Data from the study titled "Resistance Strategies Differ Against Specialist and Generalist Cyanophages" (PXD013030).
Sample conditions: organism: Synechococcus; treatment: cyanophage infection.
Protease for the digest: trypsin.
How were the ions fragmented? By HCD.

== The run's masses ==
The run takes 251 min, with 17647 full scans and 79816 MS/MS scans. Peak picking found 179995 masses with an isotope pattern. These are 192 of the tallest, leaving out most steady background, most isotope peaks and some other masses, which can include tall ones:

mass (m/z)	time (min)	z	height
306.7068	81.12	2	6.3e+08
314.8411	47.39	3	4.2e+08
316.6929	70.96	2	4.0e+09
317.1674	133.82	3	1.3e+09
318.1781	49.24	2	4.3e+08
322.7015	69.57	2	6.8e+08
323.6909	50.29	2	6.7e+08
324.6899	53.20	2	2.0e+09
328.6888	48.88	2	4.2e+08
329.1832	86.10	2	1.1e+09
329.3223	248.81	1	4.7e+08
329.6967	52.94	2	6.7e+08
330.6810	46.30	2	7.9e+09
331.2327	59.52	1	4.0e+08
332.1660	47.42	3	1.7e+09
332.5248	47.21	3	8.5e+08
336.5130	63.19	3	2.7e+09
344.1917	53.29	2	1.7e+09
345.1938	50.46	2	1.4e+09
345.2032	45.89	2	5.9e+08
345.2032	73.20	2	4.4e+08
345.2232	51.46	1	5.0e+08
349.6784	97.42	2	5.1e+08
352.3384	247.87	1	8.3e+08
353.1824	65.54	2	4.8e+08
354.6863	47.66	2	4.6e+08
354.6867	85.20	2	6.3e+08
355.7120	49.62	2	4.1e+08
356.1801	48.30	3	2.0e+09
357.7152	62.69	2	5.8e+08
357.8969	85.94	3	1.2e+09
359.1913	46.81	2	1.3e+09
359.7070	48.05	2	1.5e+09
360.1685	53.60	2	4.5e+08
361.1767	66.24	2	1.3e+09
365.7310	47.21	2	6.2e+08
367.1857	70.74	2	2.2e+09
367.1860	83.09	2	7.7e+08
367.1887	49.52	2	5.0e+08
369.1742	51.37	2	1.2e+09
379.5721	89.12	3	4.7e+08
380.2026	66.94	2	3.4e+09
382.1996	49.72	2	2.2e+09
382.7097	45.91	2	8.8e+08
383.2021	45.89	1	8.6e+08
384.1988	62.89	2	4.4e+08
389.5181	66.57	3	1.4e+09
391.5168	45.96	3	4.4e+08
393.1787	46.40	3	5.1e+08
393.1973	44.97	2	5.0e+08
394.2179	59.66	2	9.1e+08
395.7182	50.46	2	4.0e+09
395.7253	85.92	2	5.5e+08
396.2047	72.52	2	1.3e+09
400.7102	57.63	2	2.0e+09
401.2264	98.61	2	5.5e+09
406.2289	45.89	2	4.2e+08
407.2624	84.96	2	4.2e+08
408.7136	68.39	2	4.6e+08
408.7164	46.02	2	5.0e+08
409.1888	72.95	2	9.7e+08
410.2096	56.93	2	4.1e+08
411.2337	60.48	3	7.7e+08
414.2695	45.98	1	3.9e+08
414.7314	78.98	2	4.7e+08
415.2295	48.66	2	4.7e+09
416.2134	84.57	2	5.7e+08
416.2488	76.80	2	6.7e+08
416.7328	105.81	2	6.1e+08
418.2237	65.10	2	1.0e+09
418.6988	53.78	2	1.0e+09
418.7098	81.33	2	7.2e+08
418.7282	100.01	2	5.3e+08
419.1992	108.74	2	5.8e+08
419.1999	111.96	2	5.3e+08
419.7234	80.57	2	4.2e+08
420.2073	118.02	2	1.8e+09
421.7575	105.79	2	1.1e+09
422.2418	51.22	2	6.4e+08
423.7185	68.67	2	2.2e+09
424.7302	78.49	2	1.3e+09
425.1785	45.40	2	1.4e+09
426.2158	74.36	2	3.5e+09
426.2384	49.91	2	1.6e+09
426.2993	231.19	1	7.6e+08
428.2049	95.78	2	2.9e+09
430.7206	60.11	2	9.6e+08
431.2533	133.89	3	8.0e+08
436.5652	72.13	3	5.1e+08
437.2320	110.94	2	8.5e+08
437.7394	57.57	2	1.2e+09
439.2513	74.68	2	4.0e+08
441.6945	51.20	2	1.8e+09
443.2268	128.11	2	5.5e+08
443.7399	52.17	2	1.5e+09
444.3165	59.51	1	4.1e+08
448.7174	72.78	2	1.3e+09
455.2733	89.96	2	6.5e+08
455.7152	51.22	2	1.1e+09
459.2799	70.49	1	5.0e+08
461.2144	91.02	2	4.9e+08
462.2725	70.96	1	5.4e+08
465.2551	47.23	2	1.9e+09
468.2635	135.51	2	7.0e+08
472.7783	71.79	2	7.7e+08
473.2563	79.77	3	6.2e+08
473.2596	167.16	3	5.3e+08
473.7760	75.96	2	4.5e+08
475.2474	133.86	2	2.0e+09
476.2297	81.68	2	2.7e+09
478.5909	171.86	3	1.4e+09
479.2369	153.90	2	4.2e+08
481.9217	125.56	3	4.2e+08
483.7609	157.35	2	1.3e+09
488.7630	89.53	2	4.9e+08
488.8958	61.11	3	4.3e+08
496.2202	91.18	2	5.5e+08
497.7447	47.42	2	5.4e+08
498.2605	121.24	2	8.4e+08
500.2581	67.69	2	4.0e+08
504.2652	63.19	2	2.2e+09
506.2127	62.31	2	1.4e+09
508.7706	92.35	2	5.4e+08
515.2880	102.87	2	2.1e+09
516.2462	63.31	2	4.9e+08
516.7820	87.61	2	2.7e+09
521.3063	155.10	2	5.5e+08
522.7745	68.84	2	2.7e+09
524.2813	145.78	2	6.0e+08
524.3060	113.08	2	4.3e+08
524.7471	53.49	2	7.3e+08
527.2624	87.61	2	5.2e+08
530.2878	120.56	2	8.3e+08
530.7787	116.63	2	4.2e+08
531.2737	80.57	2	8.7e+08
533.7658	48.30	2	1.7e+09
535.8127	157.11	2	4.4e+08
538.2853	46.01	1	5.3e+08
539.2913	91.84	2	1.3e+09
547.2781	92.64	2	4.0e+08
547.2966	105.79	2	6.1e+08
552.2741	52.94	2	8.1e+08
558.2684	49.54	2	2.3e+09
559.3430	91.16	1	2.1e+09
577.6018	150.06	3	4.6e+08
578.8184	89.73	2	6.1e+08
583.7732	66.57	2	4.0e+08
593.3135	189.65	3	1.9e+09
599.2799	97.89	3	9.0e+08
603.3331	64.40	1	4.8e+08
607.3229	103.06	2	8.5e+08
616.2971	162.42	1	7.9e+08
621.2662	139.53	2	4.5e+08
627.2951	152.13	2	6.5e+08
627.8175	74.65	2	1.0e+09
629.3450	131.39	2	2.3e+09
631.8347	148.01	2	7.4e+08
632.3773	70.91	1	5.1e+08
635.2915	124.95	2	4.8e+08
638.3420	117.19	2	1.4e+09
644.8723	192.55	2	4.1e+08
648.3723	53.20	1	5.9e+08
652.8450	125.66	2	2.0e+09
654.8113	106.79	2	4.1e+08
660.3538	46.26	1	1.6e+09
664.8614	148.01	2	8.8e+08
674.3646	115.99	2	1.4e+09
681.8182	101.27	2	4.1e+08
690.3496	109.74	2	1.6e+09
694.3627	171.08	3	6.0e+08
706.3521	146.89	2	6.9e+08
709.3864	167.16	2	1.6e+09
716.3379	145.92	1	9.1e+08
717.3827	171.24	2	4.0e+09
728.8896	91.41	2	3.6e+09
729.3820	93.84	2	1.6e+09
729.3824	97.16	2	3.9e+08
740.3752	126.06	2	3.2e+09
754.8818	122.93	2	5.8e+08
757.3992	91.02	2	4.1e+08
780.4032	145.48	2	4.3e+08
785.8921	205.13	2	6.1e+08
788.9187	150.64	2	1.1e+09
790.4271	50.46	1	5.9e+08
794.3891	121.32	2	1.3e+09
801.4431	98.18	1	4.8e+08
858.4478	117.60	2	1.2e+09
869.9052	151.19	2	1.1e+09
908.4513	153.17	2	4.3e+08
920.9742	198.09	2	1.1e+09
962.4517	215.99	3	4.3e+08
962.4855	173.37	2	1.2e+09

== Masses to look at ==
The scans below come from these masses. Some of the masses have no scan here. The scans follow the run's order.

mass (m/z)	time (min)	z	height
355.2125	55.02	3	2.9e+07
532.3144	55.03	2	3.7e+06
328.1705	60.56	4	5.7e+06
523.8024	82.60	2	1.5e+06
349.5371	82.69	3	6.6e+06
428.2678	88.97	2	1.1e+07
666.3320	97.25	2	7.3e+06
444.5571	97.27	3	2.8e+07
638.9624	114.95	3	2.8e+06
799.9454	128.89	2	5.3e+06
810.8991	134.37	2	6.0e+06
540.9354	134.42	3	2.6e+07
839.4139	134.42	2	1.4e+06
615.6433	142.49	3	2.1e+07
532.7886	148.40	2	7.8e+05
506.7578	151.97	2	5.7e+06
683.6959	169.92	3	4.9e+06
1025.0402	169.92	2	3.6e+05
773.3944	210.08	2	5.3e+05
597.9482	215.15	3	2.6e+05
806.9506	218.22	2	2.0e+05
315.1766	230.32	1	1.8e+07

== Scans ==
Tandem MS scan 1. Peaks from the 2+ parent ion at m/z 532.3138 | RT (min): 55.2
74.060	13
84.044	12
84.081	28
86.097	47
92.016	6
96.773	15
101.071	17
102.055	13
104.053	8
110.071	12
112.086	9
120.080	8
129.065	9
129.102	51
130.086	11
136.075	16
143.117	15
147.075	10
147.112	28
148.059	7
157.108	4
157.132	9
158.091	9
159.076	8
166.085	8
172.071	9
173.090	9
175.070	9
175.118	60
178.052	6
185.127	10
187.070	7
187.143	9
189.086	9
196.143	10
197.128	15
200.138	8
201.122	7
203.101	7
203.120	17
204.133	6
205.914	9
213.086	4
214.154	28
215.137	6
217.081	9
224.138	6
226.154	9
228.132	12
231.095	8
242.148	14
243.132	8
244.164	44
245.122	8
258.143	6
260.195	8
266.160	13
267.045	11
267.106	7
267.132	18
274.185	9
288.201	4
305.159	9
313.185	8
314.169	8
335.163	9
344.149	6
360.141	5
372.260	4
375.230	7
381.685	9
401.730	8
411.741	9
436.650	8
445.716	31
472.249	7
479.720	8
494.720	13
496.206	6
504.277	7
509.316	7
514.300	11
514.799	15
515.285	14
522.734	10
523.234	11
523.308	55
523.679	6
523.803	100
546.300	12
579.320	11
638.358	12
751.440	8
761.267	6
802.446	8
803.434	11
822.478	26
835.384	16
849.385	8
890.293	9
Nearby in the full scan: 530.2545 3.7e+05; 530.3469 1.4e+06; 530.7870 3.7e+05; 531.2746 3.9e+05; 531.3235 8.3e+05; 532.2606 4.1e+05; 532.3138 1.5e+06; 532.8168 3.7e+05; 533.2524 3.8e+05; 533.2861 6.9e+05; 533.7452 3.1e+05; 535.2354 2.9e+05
Proposed peptide: QLALEHKPK - 0.99
Explained peaks: 84.04 (Imm-E-H2O), 84.08 (Imm-K-NH3), 86.10 (Imm-L/I), 101.07 (a1), 102.06 (Imm-E), 110.07 (Imm-H), 129.10 (y1-H2O), 130.09 (y1-NH3), 147.11 (y1), 214.15 (a2), 224.14 (b2-H2O), 226.15 (y2-H2O), 242.15 (b2), 244.16 (y2), 313.19 (b3), 314.17 (int. ALE), 372.26 (y3), 401.73 (b7-H2O^2), 411.74 (y7^2), 509.32 (y4), 523.31 (prec-H2O^2), 523.80 (prec-NH3^2), 638.36 (y5), 751.44 (y6), 802.45 (b7-H2O), 803.43 (b7-NH3), 822.48 (y7)

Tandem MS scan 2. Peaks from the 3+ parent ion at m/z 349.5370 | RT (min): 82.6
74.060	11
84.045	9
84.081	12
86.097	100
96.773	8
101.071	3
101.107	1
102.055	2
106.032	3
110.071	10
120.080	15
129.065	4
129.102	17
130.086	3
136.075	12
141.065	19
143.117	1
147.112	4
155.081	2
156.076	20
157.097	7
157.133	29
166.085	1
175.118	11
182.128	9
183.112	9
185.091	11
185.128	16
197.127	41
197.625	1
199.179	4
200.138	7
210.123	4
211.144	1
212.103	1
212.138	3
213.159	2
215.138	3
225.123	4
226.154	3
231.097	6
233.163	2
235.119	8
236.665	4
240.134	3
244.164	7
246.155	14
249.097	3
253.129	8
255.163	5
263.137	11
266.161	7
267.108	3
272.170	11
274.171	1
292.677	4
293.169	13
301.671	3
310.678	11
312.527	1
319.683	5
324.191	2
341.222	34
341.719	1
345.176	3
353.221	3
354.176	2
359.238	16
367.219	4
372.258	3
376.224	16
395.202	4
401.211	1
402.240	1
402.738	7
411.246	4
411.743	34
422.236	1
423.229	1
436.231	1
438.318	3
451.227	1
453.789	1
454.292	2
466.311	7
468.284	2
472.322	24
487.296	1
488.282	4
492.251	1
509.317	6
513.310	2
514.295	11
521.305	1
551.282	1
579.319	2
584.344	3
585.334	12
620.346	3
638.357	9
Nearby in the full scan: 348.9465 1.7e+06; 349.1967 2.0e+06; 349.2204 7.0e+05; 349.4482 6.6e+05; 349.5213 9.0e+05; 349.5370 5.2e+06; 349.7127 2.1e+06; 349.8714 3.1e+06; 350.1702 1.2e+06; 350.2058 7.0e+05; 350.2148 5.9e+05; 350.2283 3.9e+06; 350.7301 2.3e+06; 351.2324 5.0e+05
Compared with scan 1, the neutral mass is about 17.02 Da lighter. Recurring here: scan 1's y1, y2, y3, y4, y5 and y7^2. Moved by the same mass: that scan's b2 to 225.12.
Proposed peptide: (pyro)-QLALEHKPK - 0.99
Explained peaks: 74.06 (y1^2), 84.05 (a1), 84.08 (Imm-K-NH3), 86.10 (Imm-L/I), 101.07 (Imm-Q), 101.11 (Imm-K), 102.06 (Imm-E), 110.07 (Imm-H), 129.10 (y1-H2O), 130.09 (y1-NH3), 147.11 (y1), 197.13 (a2), 225.12 (b2), 226.15 (y2-H2O), 244.16 (y2), 255.16 (y4^2), 310.68 (y5-H2O^2), 312.53 (y8^3), 319.68 (y5^2), 367.22 (y6-H2O^2), 372.26 (y3), 376.22 (y6^2), 395.20 (int. EHK), 402.74 (y7-H2O^2), 411.74 (y7^2), 451.23 (int. ALEH), 468.28 (y8^2), 492.25 (int. EHKP), 509.32 (y4), 620.35 (y5-H2O), 638.36 (y5)

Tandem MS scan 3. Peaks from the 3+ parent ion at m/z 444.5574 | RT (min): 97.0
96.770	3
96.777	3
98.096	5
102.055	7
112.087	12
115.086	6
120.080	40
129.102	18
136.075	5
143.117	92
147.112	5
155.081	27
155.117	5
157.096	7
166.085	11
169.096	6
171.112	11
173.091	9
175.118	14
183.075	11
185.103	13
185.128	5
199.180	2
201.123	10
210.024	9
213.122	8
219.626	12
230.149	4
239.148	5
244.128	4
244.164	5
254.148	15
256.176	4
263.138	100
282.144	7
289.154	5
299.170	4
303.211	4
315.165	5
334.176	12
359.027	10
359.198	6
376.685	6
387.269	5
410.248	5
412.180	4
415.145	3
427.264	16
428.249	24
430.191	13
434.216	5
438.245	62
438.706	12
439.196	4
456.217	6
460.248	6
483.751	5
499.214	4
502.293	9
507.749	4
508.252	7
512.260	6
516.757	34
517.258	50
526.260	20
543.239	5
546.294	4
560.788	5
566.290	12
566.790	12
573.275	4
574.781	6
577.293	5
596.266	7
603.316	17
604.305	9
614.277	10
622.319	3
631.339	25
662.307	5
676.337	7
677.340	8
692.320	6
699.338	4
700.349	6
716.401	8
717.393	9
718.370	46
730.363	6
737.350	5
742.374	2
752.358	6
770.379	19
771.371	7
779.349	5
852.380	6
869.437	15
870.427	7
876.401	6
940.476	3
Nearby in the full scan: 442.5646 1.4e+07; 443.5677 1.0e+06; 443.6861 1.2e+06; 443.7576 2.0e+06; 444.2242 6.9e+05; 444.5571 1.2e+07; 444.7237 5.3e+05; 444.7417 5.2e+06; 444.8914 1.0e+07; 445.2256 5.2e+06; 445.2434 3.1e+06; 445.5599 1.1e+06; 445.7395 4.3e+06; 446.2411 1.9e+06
Proposed peptide: EAVRPSDDKAPF - 0.99
Explained peaks: 102.06 (a1), 112.09 (Imm-R-NH3), 120.08 (Imm-F), 166.09 (y1), 173.09 (a2), 183.08 (b2-H2O), 219.63 (b4-H2O^2), 263.14 (y2), 282.14 (b3-H2O), 289.15 (y5^2), 315.17 (int. DKA), 334.18 (y3), 415.15 (int. PSDD), 430.19 (y8-NH3^2), 438.25 (b4-H2O), 438.71 (y8^2), 456.22 (int. RPSD), 507.75 (y9-H2O^2), 516.76 (y9^2), 526.26 (b10-H2O^2), 543.24 (int. PSDDK), 566.29 (y10^2), 566.79 (y10^2 13C), 574.78 (b11-H2O^2), 577.29 (y5), 614.28 (int. PSDDKA), 622.32 (b6-H2O), 692.32 (y6), 737.35 (b7-H2O), 779.35 (y7), 852.38 (b8-H2O), 876.40 (y8)

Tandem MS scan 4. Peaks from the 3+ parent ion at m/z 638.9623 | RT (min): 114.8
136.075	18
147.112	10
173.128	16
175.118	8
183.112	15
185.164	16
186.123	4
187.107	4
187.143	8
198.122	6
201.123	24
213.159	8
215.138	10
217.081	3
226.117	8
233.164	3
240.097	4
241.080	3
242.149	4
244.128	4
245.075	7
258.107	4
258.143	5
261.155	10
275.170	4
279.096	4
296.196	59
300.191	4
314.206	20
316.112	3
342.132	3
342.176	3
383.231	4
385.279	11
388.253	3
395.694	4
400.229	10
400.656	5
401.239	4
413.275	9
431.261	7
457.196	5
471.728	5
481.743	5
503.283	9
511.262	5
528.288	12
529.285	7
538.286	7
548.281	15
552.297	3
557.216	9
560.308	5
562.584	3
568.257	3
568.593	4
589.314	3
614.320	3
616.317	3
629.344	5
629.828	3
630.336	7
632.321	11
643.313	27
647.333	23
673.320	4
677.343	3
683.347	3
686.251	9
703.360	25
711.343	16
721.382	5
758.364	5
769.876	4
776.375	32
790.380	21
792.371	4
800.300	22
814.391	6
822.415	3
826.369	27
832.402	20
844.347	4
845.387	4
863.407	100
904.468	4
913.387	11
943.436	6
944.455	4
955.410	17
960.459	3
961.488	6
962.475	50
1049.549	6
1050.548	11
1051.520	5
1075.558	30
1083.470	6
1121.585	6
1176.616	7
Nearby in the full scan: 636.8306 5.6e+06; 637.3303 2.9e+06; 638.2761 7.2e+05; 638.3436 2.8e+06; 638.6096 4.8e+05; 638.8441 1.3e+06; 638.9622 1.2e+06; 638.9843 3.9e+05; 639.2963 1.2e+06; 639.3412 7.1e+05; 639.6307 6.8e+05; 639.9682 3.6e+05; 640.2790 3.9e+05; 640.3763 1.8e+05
Proposed peptide: YREVYDEQEAEDLQK - 0.99
Explained peaks: 136.08 (Imm-Y), 147.11 (y1), 258.14 (y2-NH3), 275.17 (y2), 316.11 (int. AED), 388.25 (y3), 471.73 (y8-H2O^2), 503.28 (y4), 548.28 (b4), 632.32 (y5), 683.35 (a5), 703.36 (y6), 711.34 (b5), 814.39 (y7-H2O), 826.37 (b6), 832.40 (y7), 943.44 (y8-NH3), 955.41 (b7), 960.46 (y8), 1083.47 (b8)

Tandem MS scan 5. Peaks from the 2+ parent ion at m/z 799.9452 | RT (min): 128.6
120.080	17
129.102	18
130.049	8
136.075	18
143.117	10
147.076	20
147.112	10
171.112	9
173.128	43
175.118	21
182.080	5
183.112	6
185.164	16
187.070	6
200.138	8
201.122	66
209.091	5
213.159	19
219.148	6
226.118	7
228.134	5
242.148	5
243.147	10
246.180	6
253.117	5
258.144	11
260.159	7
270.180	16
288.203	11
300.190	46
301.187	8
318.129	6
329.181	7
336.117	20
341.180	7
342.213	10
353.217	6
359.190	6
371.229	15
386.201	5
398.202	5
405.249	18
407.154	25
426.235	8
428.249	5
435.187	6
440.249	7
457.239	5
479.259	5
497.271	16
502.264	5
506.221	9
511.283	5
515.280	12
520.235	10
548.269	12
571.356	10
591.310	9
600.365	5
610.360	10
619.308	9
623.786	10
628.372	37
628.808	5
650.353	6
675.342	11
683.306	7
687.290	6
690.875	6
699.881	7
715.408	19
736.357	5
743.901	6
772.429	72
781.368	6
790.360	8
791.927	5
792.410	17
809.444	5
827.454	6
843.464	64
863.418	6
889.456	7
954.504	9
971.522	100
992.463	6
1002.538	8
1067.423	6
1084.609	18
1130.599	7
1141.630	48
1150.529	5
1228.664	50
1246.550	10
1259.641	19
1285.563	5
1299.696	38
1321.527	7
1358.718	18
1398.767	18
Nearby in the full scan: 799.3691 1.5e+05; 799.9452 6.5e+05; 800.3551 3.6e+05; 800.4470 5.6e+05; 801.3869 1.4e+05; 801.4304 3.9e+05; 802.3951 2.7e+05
Proposed peptide: TVVASGIQAGSGPSVIR - 0.99
Explained peaks: 143.12 (int. VA-CO), 171.11 (int. VA), 173.13 (a2), 175.12 (y1), 183.11 (b2-H2O), 185.16 (int. VI-CO), 201.12 (b2), 213.16 (int. VI), 242.15 (int. IQ), 258.14 (int. VAS), 270.18 (int. VVA), 288.20 (y2), 300.19 (b3), 329.18 (int. ASGI), 341.18 (int. GPSV), 353.22 (b4-H2O), 371.23 (b4), 386.20 (int. SGIQ), 440.25 (b5-H2O), 497.27 (b6-H2O), 515.28 (b6), 571.36 (y5), 610.36 (b7-H2O), 628.37 (b7), 650.35 (y14^2), 690.88 (y15-H2O^2), 699.88 (y15^2), 715.41 (y7), 772.43 (y8), 809.44 (b9-H2O), 827.45 (b9), 843.46 (y9), 971.52 (b11), 1084.61 (y11), 1141.63 (y12), 1228.66 (y13), 1299.70 (y14), 1398.77 (y15)

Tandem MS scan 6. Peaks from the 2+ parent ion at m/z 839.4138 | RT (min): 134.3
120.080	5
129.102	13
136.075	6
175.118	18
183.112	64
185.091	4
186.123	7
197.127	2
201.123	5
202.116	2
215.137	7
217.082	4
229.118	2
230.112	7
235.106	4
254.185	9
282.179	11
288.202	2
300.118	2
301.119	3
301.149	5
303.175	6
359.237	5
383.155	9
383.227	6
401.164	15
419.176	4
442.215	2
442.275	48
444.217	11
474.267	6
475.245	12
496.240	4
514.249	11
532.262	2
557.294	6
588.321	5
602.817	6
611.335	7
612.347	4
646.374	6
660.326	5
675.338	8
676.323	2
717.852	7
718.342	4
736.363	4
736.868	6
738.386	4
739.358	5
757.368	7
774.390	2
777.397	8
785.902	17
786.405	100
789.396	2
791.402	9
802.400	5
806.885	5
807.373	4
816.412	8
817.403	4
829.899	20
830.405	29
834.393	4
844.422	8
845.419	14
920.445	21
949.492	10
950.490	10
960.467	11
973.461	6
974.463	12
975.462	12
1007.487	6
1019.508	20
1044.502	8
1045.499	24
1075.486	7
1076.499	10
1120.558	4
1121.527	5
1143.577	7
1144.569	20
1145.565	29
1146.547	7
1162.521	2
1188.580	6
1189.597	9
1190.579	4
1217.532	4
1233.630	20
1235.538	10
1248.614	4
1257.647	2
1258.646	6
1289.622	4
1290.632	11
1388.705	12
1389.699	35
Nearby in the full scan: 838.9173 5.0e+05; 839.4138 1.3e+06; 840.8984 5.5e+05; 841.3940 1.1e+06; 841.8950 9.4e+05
Proposed peptide: (cam)-TAAEGAISSYIHTGSR - 0.35 / something else - 0.65
Explained peaks: 136.08 (Imm-Y), 175.12 (y1), 202.12 (a2), 230.11 (b2), 301.15 (b3), 816.41 (y7-NH3), 830.41 (prec-H2O^2), 920.45 (y8), 1007.49 (y9), 1120.56 (y10), 1121.53 (b11), 1248.61 (y12)

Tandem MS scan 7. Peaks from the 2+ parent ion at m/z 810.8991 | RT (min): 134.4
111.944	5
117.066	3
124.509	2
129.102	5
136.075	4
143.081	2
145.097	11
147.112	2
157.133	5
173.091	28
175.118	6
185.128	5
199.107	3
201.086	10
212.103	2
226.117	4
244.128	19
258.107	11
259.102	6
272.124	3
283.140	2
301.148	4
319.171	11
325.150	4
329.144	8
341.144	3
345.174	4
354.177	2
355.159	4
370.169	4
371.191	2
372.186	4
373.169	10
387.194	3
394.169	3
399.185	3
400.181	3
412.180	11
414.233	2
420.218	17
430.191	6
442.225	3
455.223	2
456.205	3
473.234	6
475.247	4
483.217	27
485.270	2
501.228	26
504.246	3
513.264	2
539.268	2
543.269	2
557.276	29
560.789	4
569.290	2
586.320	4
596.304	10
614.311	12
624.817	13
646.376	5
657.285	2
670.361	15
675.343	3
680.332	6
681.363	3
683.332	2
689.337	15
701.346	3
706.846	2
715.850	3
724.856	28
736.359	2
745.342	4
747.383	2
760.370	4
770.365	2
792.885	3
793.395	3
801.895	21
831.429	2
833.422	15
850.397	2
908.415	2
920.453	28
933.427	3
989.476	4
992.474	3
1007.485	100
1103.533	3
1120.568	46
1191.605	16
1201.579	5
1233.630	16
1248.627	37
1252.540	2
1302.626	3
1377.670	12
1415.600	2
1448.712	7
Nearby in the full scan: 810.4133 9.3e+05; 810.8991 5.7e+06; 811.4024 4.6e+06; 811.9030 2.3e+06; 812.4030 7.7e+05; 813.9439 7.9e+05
Proposed peptide: TAAEGAISSYIHTGSR - 0.99
Explained peaks: 136.08 (Imm-Y), 143.08 (int. AA), 145.10 (a2), 157.13 (int. AI-CO), 173.09 (b2), 175.12 (y1), 185.13 (int. AI), 201.09 (int. AE), 226.12 (b3-H2O), 244.13 (b3), 258.11 (int. AEG), 272.12 (int. AAE), 319.17 (y3), 329.14 (int. AAEG), 345.17 (a4), 355.16 (b4-H2O), 371.19 (int. EGAI), 373.17 (b4), 412.18 (b5-H2O), 420.22 (y4), 430.19 (b5), 473.23 (a6), 483.22 (b6-H2O), 501.23 (b6), 504.25 (y9^2), 539.27 (y5-H2O), 557.28 (y5), 560.79 (y10^2), 586.32 (a7), 596.30 (y11^2), 614.31 (b7), 624.82 (y12^2), 670.36 (y6), 680.33 (b14^2), 683.33 (b8-H2O), 689.34 (y13^2), 701.35 (b8), 715.85 (y14-H2O^2), 724.86 (y14^2), 760.37 (y15^2), 770.37 (b9-H2O), 801.90 (prec-H2O^2), 833.42 (y7), 920.45 (y8), 933.43 (b10-H2O), 989.48 (y9-H2O), 1007.49 (y9), 1103.53 (y10-NH3), 1120.57 (y10), 1191.61 (y11), 1201.58 (b12), 1248.63 (y12), 1302.63 (b13), 1377.67 (y13), 1448.71 (y14)

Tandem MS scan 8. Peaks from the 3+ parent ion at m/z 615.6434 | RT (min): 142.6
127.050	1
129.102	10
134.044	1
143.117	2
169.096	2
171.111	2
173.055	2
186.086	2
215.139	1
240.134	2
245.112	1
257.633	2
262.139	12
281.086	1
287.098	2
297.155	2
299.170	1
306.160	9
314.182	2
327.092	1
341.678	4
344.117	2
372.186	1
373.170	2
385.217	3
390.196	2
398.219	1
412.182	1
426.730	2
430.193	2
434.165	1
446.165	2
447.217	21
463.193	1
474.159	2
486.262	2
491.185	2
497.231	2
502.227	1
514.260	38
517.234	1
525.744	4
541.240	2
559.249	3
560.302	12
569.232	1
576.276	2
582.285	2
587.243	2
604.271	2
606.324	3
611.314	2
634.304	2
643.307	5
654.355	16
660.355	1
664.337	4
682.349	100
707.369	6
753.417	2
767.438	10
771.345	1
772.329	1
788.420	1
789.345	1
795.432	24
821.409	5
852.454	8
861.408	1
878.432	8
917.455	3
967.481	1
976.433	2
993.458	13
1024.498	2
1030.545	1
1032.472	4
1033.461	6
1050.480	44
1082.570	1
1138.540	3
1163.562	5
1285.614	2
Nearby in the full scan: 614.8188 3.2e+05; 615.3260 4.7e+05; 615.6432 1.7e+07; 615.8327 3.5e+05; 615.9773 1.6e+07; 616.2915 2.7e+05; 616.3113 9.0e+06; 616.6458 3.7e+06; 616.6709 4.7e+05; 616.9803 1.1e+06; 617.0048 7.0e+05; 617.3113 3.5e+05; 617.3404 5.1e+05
Proposed peptide: LGSQKGE(-h2o)IEADEAAM(ox)IGK - 0.25 / LGS(-h2o)QKGEIEADEAAM(ox)IGK - 0.15 / something else - 0.60
Same sequence; the site is what is uncertain.
Explained peaks, taking the likeliest candidate: 129.10 (y1-H2O), 143.12 (a2), 171.11 (b2), 240.13 (b3-H2O), 297.16 (int. KGE(-h2o)), 314.18 (int. QKG), 341.68 (b7^2), 398.22 (b8^2), 517.23 (y10-NH3^2), 525.74 (y10^2), 582.29 (y11^2), 606.32 (y6), 654.36 (a7), 664.34 (b7-H2O), 682.35 (b7), 767.44 (a8), 795.43 (b8), 1032.47 (y10-H2O), 1033.46 (y10-NH3), 1050.48 (y10), 1163.56 (y11)

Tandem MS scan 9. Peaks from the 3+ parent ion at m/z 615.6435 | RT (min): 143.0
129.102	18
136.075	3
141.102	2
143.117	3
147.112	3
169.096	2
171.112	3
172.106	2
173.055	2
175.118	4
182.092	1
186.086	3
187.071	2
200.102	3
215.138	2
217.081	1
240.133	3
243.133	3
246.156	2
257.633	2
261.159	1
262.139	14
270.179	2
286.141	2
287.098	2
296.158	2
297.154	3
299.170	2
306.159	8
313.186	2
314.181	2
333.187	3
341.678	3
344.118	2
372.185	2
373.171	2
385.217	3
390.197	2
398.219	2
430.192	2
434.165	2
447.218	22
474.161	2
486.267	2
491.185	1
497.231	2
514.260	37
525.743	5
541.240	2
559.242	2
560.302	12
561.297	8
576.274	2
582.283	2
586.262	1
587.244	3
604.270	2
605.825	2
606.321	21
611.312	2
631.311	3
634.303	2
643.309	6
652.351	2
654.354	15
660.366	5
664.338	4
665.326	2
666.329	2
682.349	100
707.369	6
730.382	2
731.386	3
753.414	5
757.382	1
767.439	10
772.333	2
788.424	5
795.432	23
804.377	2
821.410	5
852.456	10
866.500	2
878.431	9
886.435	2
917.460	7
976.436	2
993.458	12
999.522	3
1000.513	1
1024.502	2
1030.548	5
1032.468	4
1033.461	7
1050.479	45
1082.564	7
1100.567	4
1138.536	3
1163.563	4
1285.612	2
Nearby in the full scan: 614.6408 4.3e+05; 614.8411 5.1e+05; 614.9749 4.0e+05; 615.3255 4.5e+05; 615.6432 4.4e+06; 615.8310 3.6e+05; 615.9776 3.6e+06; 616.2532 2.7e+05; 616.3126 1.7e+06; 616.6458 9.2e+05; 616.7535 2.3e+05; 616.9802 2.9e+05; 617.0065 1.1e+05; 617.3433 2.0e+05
Proposed peptide: LGSQKGE(-h2o)IEADEAAM(ox)IGK - 0.25 / LGS(-h2o)QKGEIEADEAAM(ox)IGK - 0.15 / something else - 0.60
Same sequence; the site is what is uncertain.
Explained peaks, taking the likeliest candidate: 129.10 (y1-H2O), 143.12 (a2), 147.11 (y1), 171.11 (b2), 240.13 (b3-H2O), 297.15 (int. KGE(-h2o)), 314.18 (int. QKG), 341.68 (b7^2), 398.22 (b8^2), 525.74 (y10^2), 582.28 (y11^2), 606.32 (y6), 654.35 (a7), 664.34 (b7-H2O), 665.33 (b7-NH3), 682.35 (b7), 767.44 (a8), 795.43 (b8), 1032.47 (y10-H2O), 1050.48 (y10), 1163.56 (y11)

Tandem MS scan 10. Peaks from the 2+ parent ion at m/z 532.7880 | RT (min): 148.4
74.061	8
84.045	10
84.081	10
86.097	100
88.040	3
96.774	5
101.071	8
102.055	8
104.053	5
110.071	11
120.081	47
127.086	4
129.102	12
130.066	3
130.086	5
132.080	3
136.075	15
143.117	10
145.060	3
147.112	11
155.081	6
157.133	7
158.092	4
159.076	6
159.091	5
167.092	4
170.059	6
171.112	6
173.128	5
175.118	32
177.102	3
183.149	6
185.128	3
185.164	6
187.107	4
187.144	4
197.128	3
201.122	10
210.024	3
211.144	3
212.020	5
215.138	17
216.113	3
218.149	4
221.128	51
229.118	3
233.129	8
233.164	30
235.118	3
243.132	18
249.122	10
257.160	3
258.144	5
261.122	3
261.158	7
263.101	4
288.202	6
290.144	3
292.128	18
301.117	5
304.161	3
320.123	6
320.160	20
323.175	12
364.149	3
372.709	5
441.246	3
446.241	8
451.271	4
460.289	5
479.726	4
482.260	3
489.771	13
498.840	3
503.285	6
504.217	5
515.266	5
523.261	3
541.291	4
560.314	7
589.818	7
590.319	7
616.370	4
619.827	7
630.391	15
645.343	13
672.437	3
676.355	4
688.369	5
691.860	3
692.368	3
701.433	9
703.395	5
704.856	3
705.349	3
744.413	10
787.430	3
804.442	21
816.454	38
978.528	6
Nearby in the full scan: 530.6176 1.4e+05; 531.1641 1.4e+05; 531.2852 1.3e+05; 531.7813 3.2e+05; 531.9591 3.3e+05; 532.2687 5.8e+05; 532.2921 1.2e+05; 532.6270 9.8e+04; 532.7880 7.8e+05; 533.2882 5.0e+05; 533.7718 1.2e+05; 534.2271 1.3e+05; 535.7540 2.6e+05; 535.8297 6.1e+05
Proposed peptide: TFN(deam)AGLATLR - 0.99
Explained peaks: 74.06 (a1), 86.10 (Imm-L/I), 120.08 (Imm-F), 158.09 (y1-NH3), 175.12 (y1), 221.13 (a2), 249.12 (b2), 288.20 (y2), 364.15 (b3), 460.29 (y4), 482.26 (y9^2), 630.39 (y6), 701.43 (y7), 816.45 (y8)

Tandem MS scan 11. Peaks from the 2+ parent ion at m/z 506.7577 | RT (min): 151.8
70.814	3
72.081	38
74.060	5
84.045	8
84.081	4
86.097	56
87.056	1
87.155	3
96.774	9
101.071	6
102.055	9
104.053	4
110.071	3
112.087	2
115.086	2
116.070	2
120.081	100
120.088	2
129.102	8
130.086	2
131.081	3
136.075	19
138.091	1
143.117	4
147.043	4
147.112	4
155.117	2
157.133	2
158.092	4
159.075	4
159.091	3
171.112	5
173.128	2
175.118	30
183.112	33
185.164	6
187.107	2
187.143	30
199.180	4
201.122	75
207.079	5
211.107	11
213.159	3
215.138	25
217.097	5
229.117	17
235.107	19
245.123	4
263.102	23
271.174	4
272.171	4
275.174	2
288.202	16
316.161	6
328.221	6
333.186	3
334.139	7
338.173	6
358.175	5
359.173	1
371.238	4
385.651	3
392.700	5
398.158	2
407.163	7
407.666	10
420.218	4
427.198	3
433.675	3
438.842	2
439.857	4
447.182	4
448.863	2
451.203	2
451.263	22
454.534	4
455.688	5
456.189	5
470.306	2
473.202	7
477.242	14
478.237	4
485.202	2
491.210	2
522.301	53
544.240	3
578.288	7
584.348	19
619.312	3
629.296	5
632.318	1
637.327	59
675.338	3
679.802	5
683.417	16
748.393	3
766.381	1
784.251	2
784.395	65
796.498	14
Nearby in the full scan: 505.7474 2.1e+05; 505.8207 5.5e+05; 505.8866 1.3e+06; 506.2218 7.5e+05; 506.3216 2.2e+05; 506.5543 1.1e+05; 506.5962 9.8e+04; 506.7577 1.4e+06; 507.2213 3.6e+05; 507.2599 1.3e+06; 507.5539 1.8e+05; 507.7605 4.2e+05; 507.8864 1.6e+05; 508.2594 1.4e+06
Proposed peptide: EVFDAYLR - 0.99
Explained peaks: 72.08 (Imm-V), 84.05 (Imm-E-H2O), 86.10 (Imm-L/I), 102.06 (a1), 112.09 (Imm-R-NH3), 120.08 (Imm-F), 136.08 (Imm-Y), 158.09 (y1-NH3), 175.12 (y1), 201.12 (a2), 211.11 (b2-H2O), 229.12 (b2), 235.11 (int. AY), 263.10 (int. FD), 271.17 (y2-NH3), 288.20 (y2), 334.14 (int. FDA), 358.18 (b3-H2O), 392.70 (y6^2), 451.26 (y3), 473.20 (b4-H2O), 491.21 (b4), 522.30 (y4), 544.24 (b5-H2O), 619.31 (y5-H2O), 637.33 (y5), 766.38 (y6-H2O), 784.40 (y6)
Likely interfering peptide: TLLVNVVPR (2+, m/z 505.82): 215.14 (b2), 272.17 (y2), 328.22 (b3), 371.24 (y3), 470.31 (y4), 584.35 (y5), 683.42 (y6), 796.50 (y7)

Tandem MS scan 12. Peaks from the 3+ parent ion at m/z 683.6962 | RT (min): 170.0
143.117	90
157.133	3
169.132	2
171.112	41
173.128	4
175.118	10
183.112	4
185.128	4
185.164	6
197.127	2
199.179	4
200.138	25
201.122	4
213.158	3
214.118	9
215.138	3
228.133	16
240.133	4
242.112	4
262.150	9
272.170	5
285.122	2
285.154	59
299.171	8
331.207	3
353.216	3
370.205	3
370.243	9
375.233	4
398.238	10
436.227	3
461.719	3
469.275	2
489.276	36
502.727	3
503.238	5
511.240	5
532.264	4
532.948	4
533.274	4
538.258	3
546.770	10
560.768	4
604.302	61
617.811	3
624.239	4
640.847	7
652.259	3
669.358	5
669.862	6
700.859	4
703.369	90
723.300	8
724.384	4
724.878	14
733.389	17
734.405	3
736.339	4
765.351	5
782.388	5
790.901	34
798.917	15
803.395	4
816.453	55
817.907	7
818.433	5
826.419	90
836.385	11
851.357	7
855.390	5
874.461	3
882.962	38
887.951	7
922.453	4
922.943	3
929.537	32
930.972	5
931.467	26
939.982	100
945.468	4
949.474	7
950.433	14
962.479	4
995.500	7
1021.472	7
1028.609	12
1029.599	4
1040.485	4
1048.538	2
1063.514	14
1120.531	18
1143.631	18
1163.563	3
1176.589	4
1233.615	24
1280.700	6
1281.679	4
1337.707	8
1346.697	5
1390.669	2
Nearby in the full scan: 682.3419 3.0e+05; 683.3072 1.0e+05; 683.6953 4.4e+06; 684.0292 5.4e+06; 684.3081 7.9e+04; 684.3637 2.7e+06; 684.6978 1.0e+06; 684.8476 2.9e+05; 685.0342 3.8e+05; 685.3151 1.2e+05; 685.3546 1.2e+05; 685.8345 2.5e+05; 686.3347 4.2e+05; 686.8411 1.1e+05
Proposed peptide: AVNLADQGHDVLIVDNLSR - 0.99
Explained peaks: 143.12 (a2), 157.13 (int. LA-CO), 171.11 (b2), 173.13 (int. LS-CO), 175.12 (y1), 183.11 (int. LS-H2O), 185.13 (int. LA), 185.16 (int. VL-CO), 200.14 (int. NL-CO), 201.12 (int. LS), 213.16 (int. VL), 214.12 (int. VN), 228.13 (int. NL), 262.15 (y2), 285.15 (b3), 299.17 (int. NLA), 370.24 (a4), 375.23 (y3), 398.24 (b4), 469.28 (b5), 489.28 (y4), 502.73 (b10-NH3^2), 511.24 (b10^2), 560.77 (b11^2), 604.30 (y5), 640.85 (y11^2), 669.36 (y12^2), 669.86 (y12^2 13C), 703.37 (y6), 724.38 (y13-H2O^2), 724.88 (y13-NH3^2), 733.39 (y13^2), 782.39 (y14-NH3^2), 790.90 (y14^2), 816.45 (y7), 817.91 (y15-NH3^2), 826.42 (y15^2), 882.96 (y16^2), 929.54 (y8), 930.97 (y17-H2O^2), 931.47 (y17-NH3^2), 939.98 (y17^2), 1021.47 (b10), 1028.61 (y9), 1120.53 (b11), 1143.63 (y10), 1233.62 (b12), 1280.70 (y11), 1337.71 (y12), 1346.70 (b13)

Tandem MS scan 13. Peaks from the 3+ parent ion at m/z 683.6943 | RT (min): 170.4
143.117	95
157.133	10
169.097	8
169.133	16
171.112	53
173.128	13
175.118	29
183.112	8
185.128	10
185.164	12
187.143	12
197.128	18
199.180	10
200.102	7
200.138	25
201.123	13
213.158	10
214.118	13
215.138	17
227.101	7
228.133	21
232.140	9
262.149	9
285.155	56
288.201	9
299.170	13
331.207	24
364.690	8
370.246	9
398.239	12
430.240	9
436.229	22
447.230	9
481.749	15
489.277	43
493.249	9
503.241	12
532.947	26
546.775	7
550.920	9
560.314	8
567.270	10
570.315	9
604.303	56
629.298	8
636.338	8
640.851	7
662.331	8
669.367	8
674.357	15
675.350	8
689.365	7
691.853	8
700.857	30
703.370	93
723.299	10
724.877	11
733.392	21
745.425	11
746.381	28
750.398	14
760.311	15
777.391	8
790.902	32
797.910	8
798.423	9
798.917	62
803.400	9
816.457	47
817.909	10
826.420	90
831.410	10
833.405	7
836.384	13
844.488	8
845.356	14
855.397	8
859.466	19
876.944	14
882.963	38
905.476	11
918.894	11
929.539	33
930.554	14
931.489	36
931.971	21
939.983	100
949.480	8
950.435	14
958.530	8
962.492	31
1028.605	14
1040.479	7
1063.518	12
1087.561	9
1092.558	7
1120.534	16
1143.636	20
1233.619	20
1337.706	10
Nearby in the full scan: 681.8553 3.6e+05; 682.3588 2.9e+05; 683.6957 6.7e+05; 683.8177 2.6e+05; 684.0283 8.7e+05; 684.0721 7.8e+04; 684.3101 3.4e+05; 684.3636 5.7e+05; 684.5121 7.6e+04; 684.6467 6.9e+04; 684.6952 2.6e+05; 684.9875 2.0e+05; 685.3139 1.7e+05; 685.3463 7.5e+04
Same precursor as scan 12 and at about the same time. The peaks in common include that scan's y10, y11^2, y12, y13^2, y14^2, y15^2, y16^2 and y17^2.
Proposed peptide: AVNLADQGHDVLIVDNLSR - 0.99
Explained peaks: 143.12 (a2), 157.13 (int. LA-CO), 171.11 (b2), 173.13 (int. LS-CO), 175.12 (y1), 183.11 (int. LS-H2O), 185.13 (int. LA), 185.16 (int. VL-CO), 200.14 (int. NL-CO), 201.12 (int. LS), 213.16 (int. VL), 214.12 (int. VN), 228.13 (int. NL), 262.15 (y2), 285.16 (b3), 299.17 (int. NLA), 370.25 (a4), 398.24 (b4), 489.28 (y4), 567.27 (b6-NH3), 604.30 (y5), 640.85 (y11^2), 703.37 (y6), 724.88 (y13-NH3^2), 733.39 (y13^2), 790.90 (y14^2), 816.46 (y7), 817.91 (y15-NH3^2), 826.42 (y15^2), 882.96 (y16^2), 929.54 (y8), 939.98 (y17^2), 1028.61 (y9), 1120.53 (b11), 1143.64 (y10), 1233.62 (b12), 1337.71 (y12)

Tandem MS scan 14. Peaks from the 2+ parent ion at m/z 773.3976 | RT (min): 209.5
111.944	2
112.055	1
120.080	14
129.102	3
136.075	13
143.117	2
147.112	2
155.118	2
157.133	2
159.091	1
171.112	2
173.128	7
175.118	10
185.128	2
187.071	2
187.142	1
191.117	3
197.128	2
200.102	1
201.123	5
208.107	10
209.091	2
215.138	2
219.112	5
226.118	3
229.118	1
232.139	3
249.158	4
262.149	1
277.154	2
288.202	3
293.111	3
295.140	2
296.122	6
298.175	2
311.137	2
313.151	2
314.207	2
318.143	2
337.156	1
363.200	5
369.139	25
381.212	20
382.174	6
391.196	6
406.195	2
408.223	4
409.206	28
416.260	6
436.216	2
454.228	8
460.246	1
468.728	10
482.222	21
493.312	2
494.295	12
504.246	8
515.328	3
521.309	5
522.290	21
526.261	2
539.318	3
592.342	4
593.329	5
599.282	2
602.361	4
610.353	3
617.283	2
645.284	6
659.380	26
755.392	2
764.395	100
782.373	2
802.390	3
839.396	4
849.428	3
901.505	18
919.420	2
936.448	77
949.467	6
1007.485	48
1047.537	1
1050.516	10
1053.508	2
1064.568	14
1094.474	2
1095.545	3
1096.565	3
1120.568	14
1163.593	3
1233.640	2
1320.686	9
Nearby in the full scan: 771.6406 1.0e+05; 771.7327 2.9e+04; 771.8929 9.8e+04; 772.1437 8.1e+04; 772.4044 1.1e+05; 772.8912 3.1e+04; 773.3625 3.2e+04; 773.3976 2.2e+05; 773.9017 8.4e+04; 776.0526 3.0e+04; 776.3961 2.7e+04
Proposed peptide: (pyro)-QAADLYELGSVQLR - 0.99
Explained peaks: 136.08 (Imm-Y), 175.12 (y1), 226.12 (a3), 288.20 (y2), 369.14 (b4), 406.20 (int. LYE), 416.26 (y3), 454.23 (a5), 482.22 (b5), 515.33 (y4), 602.36 (y5), 645.28 (b6), 659.38 (y6), 764.40 (prec-H2O^2), 901.51 (y8), 1047.54 (y9-NH3), 1064.57 (y9)

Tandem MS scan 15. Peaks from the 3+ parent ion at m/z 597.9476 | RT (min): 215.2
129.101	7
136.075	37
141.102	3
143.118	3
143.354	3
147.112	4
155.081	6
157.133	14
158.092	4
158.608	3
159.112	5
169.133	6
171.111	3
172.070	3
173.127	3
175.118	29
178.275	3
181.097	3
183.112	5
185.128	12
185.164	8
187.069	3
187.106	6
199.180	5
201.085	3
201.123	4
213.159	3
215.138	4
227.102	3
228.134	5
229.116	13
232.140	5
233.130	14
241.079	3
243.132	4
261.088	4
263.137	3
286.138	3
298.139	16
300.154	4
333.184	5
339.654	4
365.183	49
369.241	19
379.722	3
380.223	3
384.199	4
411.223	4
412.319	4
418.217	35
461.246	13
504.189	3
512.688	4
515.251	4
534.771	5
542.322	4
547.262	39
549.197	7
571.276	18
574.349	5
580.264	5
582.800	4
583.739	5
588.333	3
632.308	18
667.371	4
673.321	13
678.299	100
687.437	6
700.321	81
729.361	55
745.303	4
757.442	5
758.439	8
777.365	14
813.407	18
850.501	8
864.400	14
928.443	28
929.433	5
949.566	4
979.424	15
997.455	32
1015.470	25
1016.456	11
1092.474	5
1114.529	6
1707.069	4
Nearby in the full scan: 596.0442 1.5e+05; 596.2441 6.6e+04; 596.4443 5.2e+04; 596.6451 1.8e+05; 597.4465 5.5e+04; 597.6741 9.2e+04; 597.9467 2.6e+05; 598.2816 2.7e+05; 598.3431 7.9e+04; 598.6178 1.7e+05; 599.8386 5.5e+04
Proposed peptide: DRIDAELDSVMEGWR - 0.98
Explained peaks: 158.09 (y1-NH3), 159.11 (int. SV-CO), 175.12 (y1), 187.07 (int. DA), 187.11 (int. SV), 201.09 (int. AE), 201.12 (int. ID-CO), 215.14 (int. EL-CO), 229.12 (int. ID), 243.13 (int. EL), 261.09 (int. ME), 300.15 (int. IDA), 339.65 (y5^2), 418.22 (y3), 504.19 (int. MEGW), 547.26 (y4), 571.28 (b5), 678.30 (y5), 700.32 (b6), 777.37 (y6), 813.41 (b7), 864.40 (y7), 928.44 (b8), 979.42 (y8), 997.46 (b9-H2O), 1015.47 (b9), 1114.53 (b10)

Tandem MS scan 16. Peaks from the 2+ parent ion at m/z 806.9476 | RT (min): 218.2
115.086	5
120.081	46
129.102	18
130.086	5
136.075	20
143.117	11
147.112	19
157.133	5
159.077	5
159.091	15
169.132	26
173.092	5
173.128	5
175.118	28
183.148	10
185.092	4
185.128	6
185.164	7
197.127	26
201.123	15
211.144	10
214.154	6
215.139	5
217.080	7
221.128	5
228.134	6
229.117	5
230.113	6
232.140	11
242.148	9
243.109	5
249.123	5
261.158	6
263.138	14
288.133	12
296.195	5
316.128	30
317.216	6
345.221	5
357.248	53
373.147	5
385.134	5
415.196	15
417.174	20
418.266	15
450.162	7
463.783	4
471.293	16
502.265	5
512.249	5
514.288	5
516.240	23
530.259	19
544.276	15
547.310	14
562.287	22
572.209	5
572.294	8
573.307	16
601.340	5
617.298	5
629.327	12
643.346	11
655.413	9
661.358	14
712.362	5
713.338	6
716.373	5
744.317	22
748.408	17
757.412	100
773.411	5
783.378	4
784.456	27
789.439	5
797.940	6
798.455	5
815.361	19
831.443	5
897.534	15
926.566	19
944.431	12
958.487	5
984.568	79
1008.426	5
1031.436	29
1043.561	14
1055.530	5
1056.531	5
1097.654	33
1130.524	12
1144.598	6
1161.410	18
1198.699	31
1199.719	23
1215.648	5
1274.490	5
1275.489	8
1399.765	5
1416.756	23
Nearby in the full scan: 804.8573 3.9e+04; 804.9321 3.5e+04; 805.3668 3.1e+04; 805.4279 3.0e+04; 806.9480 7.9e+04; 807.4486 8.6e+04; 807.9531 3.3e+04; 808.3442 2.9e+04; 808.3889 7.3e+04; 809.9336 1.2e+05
Proposed peptide: VPW(diox)TISIEALNPIK - 0.90
Explained peaks: 129.10 (y1-H2O), 130.09 (y1-NH3), 147.11 (y1), 157.13 (int. AL-CO), 159.09 (Imm-W), 169.13 (a2), 173.13 (int. IS-CO), 183.15 (int. PI-CO), 185.13 (int. AL), 197.13 (b2), 201.12 (int. IS), 211.14 (int. PI), 215.14 (int. TI), 228.13 (int. LN), 288.13 (int. PW(diox)-CO), 316.13 (int. PW(diox)), 357.25 (y3), 415.20 (b3), 417.17 (int. PW(diox)T), 471.29 (y4), 516.24 (b4), 530.26 (int. PW(diox)TI), 629.33 (b5), 655.41 (y6), 748.41 (y13-H2O^2), 757.41 (y13^2), 784.46 (y7), 797.94 (prec-H2O^2), 897.53 (y8), 958.49 (b8), 984.57 (y9), 1097.65 (y10), 1198.70 (y11), 1399.77 (y12-NH3), 1416.76 (y12)

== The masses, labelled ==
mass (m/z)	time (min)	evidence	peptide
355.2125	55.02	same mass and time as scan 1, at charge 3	QLALEHKPK
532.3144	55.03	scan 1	QLALEHKPK
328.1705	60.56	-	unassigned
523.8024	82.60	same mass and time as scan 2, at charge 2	(pyro)-QLALEHKPK
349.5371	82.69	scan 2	(pyro)-QLALEHKPK
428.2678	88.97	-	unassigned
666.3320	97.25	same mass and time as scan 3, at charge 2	EAVRPSDDKAPF
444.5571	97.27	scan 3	EAVRPSDDKAPF
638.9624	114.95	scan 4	YREVYDEQEAEDLQK
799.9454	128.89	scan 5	TVVASGIQAGSGPSVIR
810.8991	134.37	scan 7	TAAEGAISSYIHTGSR
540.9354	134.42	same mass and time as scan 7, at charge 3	TAAEGAISSYIHTGSR
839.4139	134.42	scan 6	(cam)-TAAEGAISSYIHTGSR (only a guess)
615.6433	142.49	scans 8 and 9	LGSQKGE(-h2o)IEADEAAM(ox)IGK (only a guess)
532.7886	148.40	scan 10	TFN(deam)AGLATLR
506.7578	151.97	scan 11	EVFDAYLR
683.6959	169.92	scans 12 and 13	AVNLADQGHDVLIVDNLSR
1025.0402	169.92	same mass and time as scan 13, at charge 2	AVNLADQGHDVLIVDNLSR
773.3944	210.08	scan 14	(pyro)-QAADLYELGSVQLR
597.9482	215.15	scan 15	DRIDAELDSVMEGWR
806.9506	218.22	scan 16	VPW(diox)TISIEALNPIK
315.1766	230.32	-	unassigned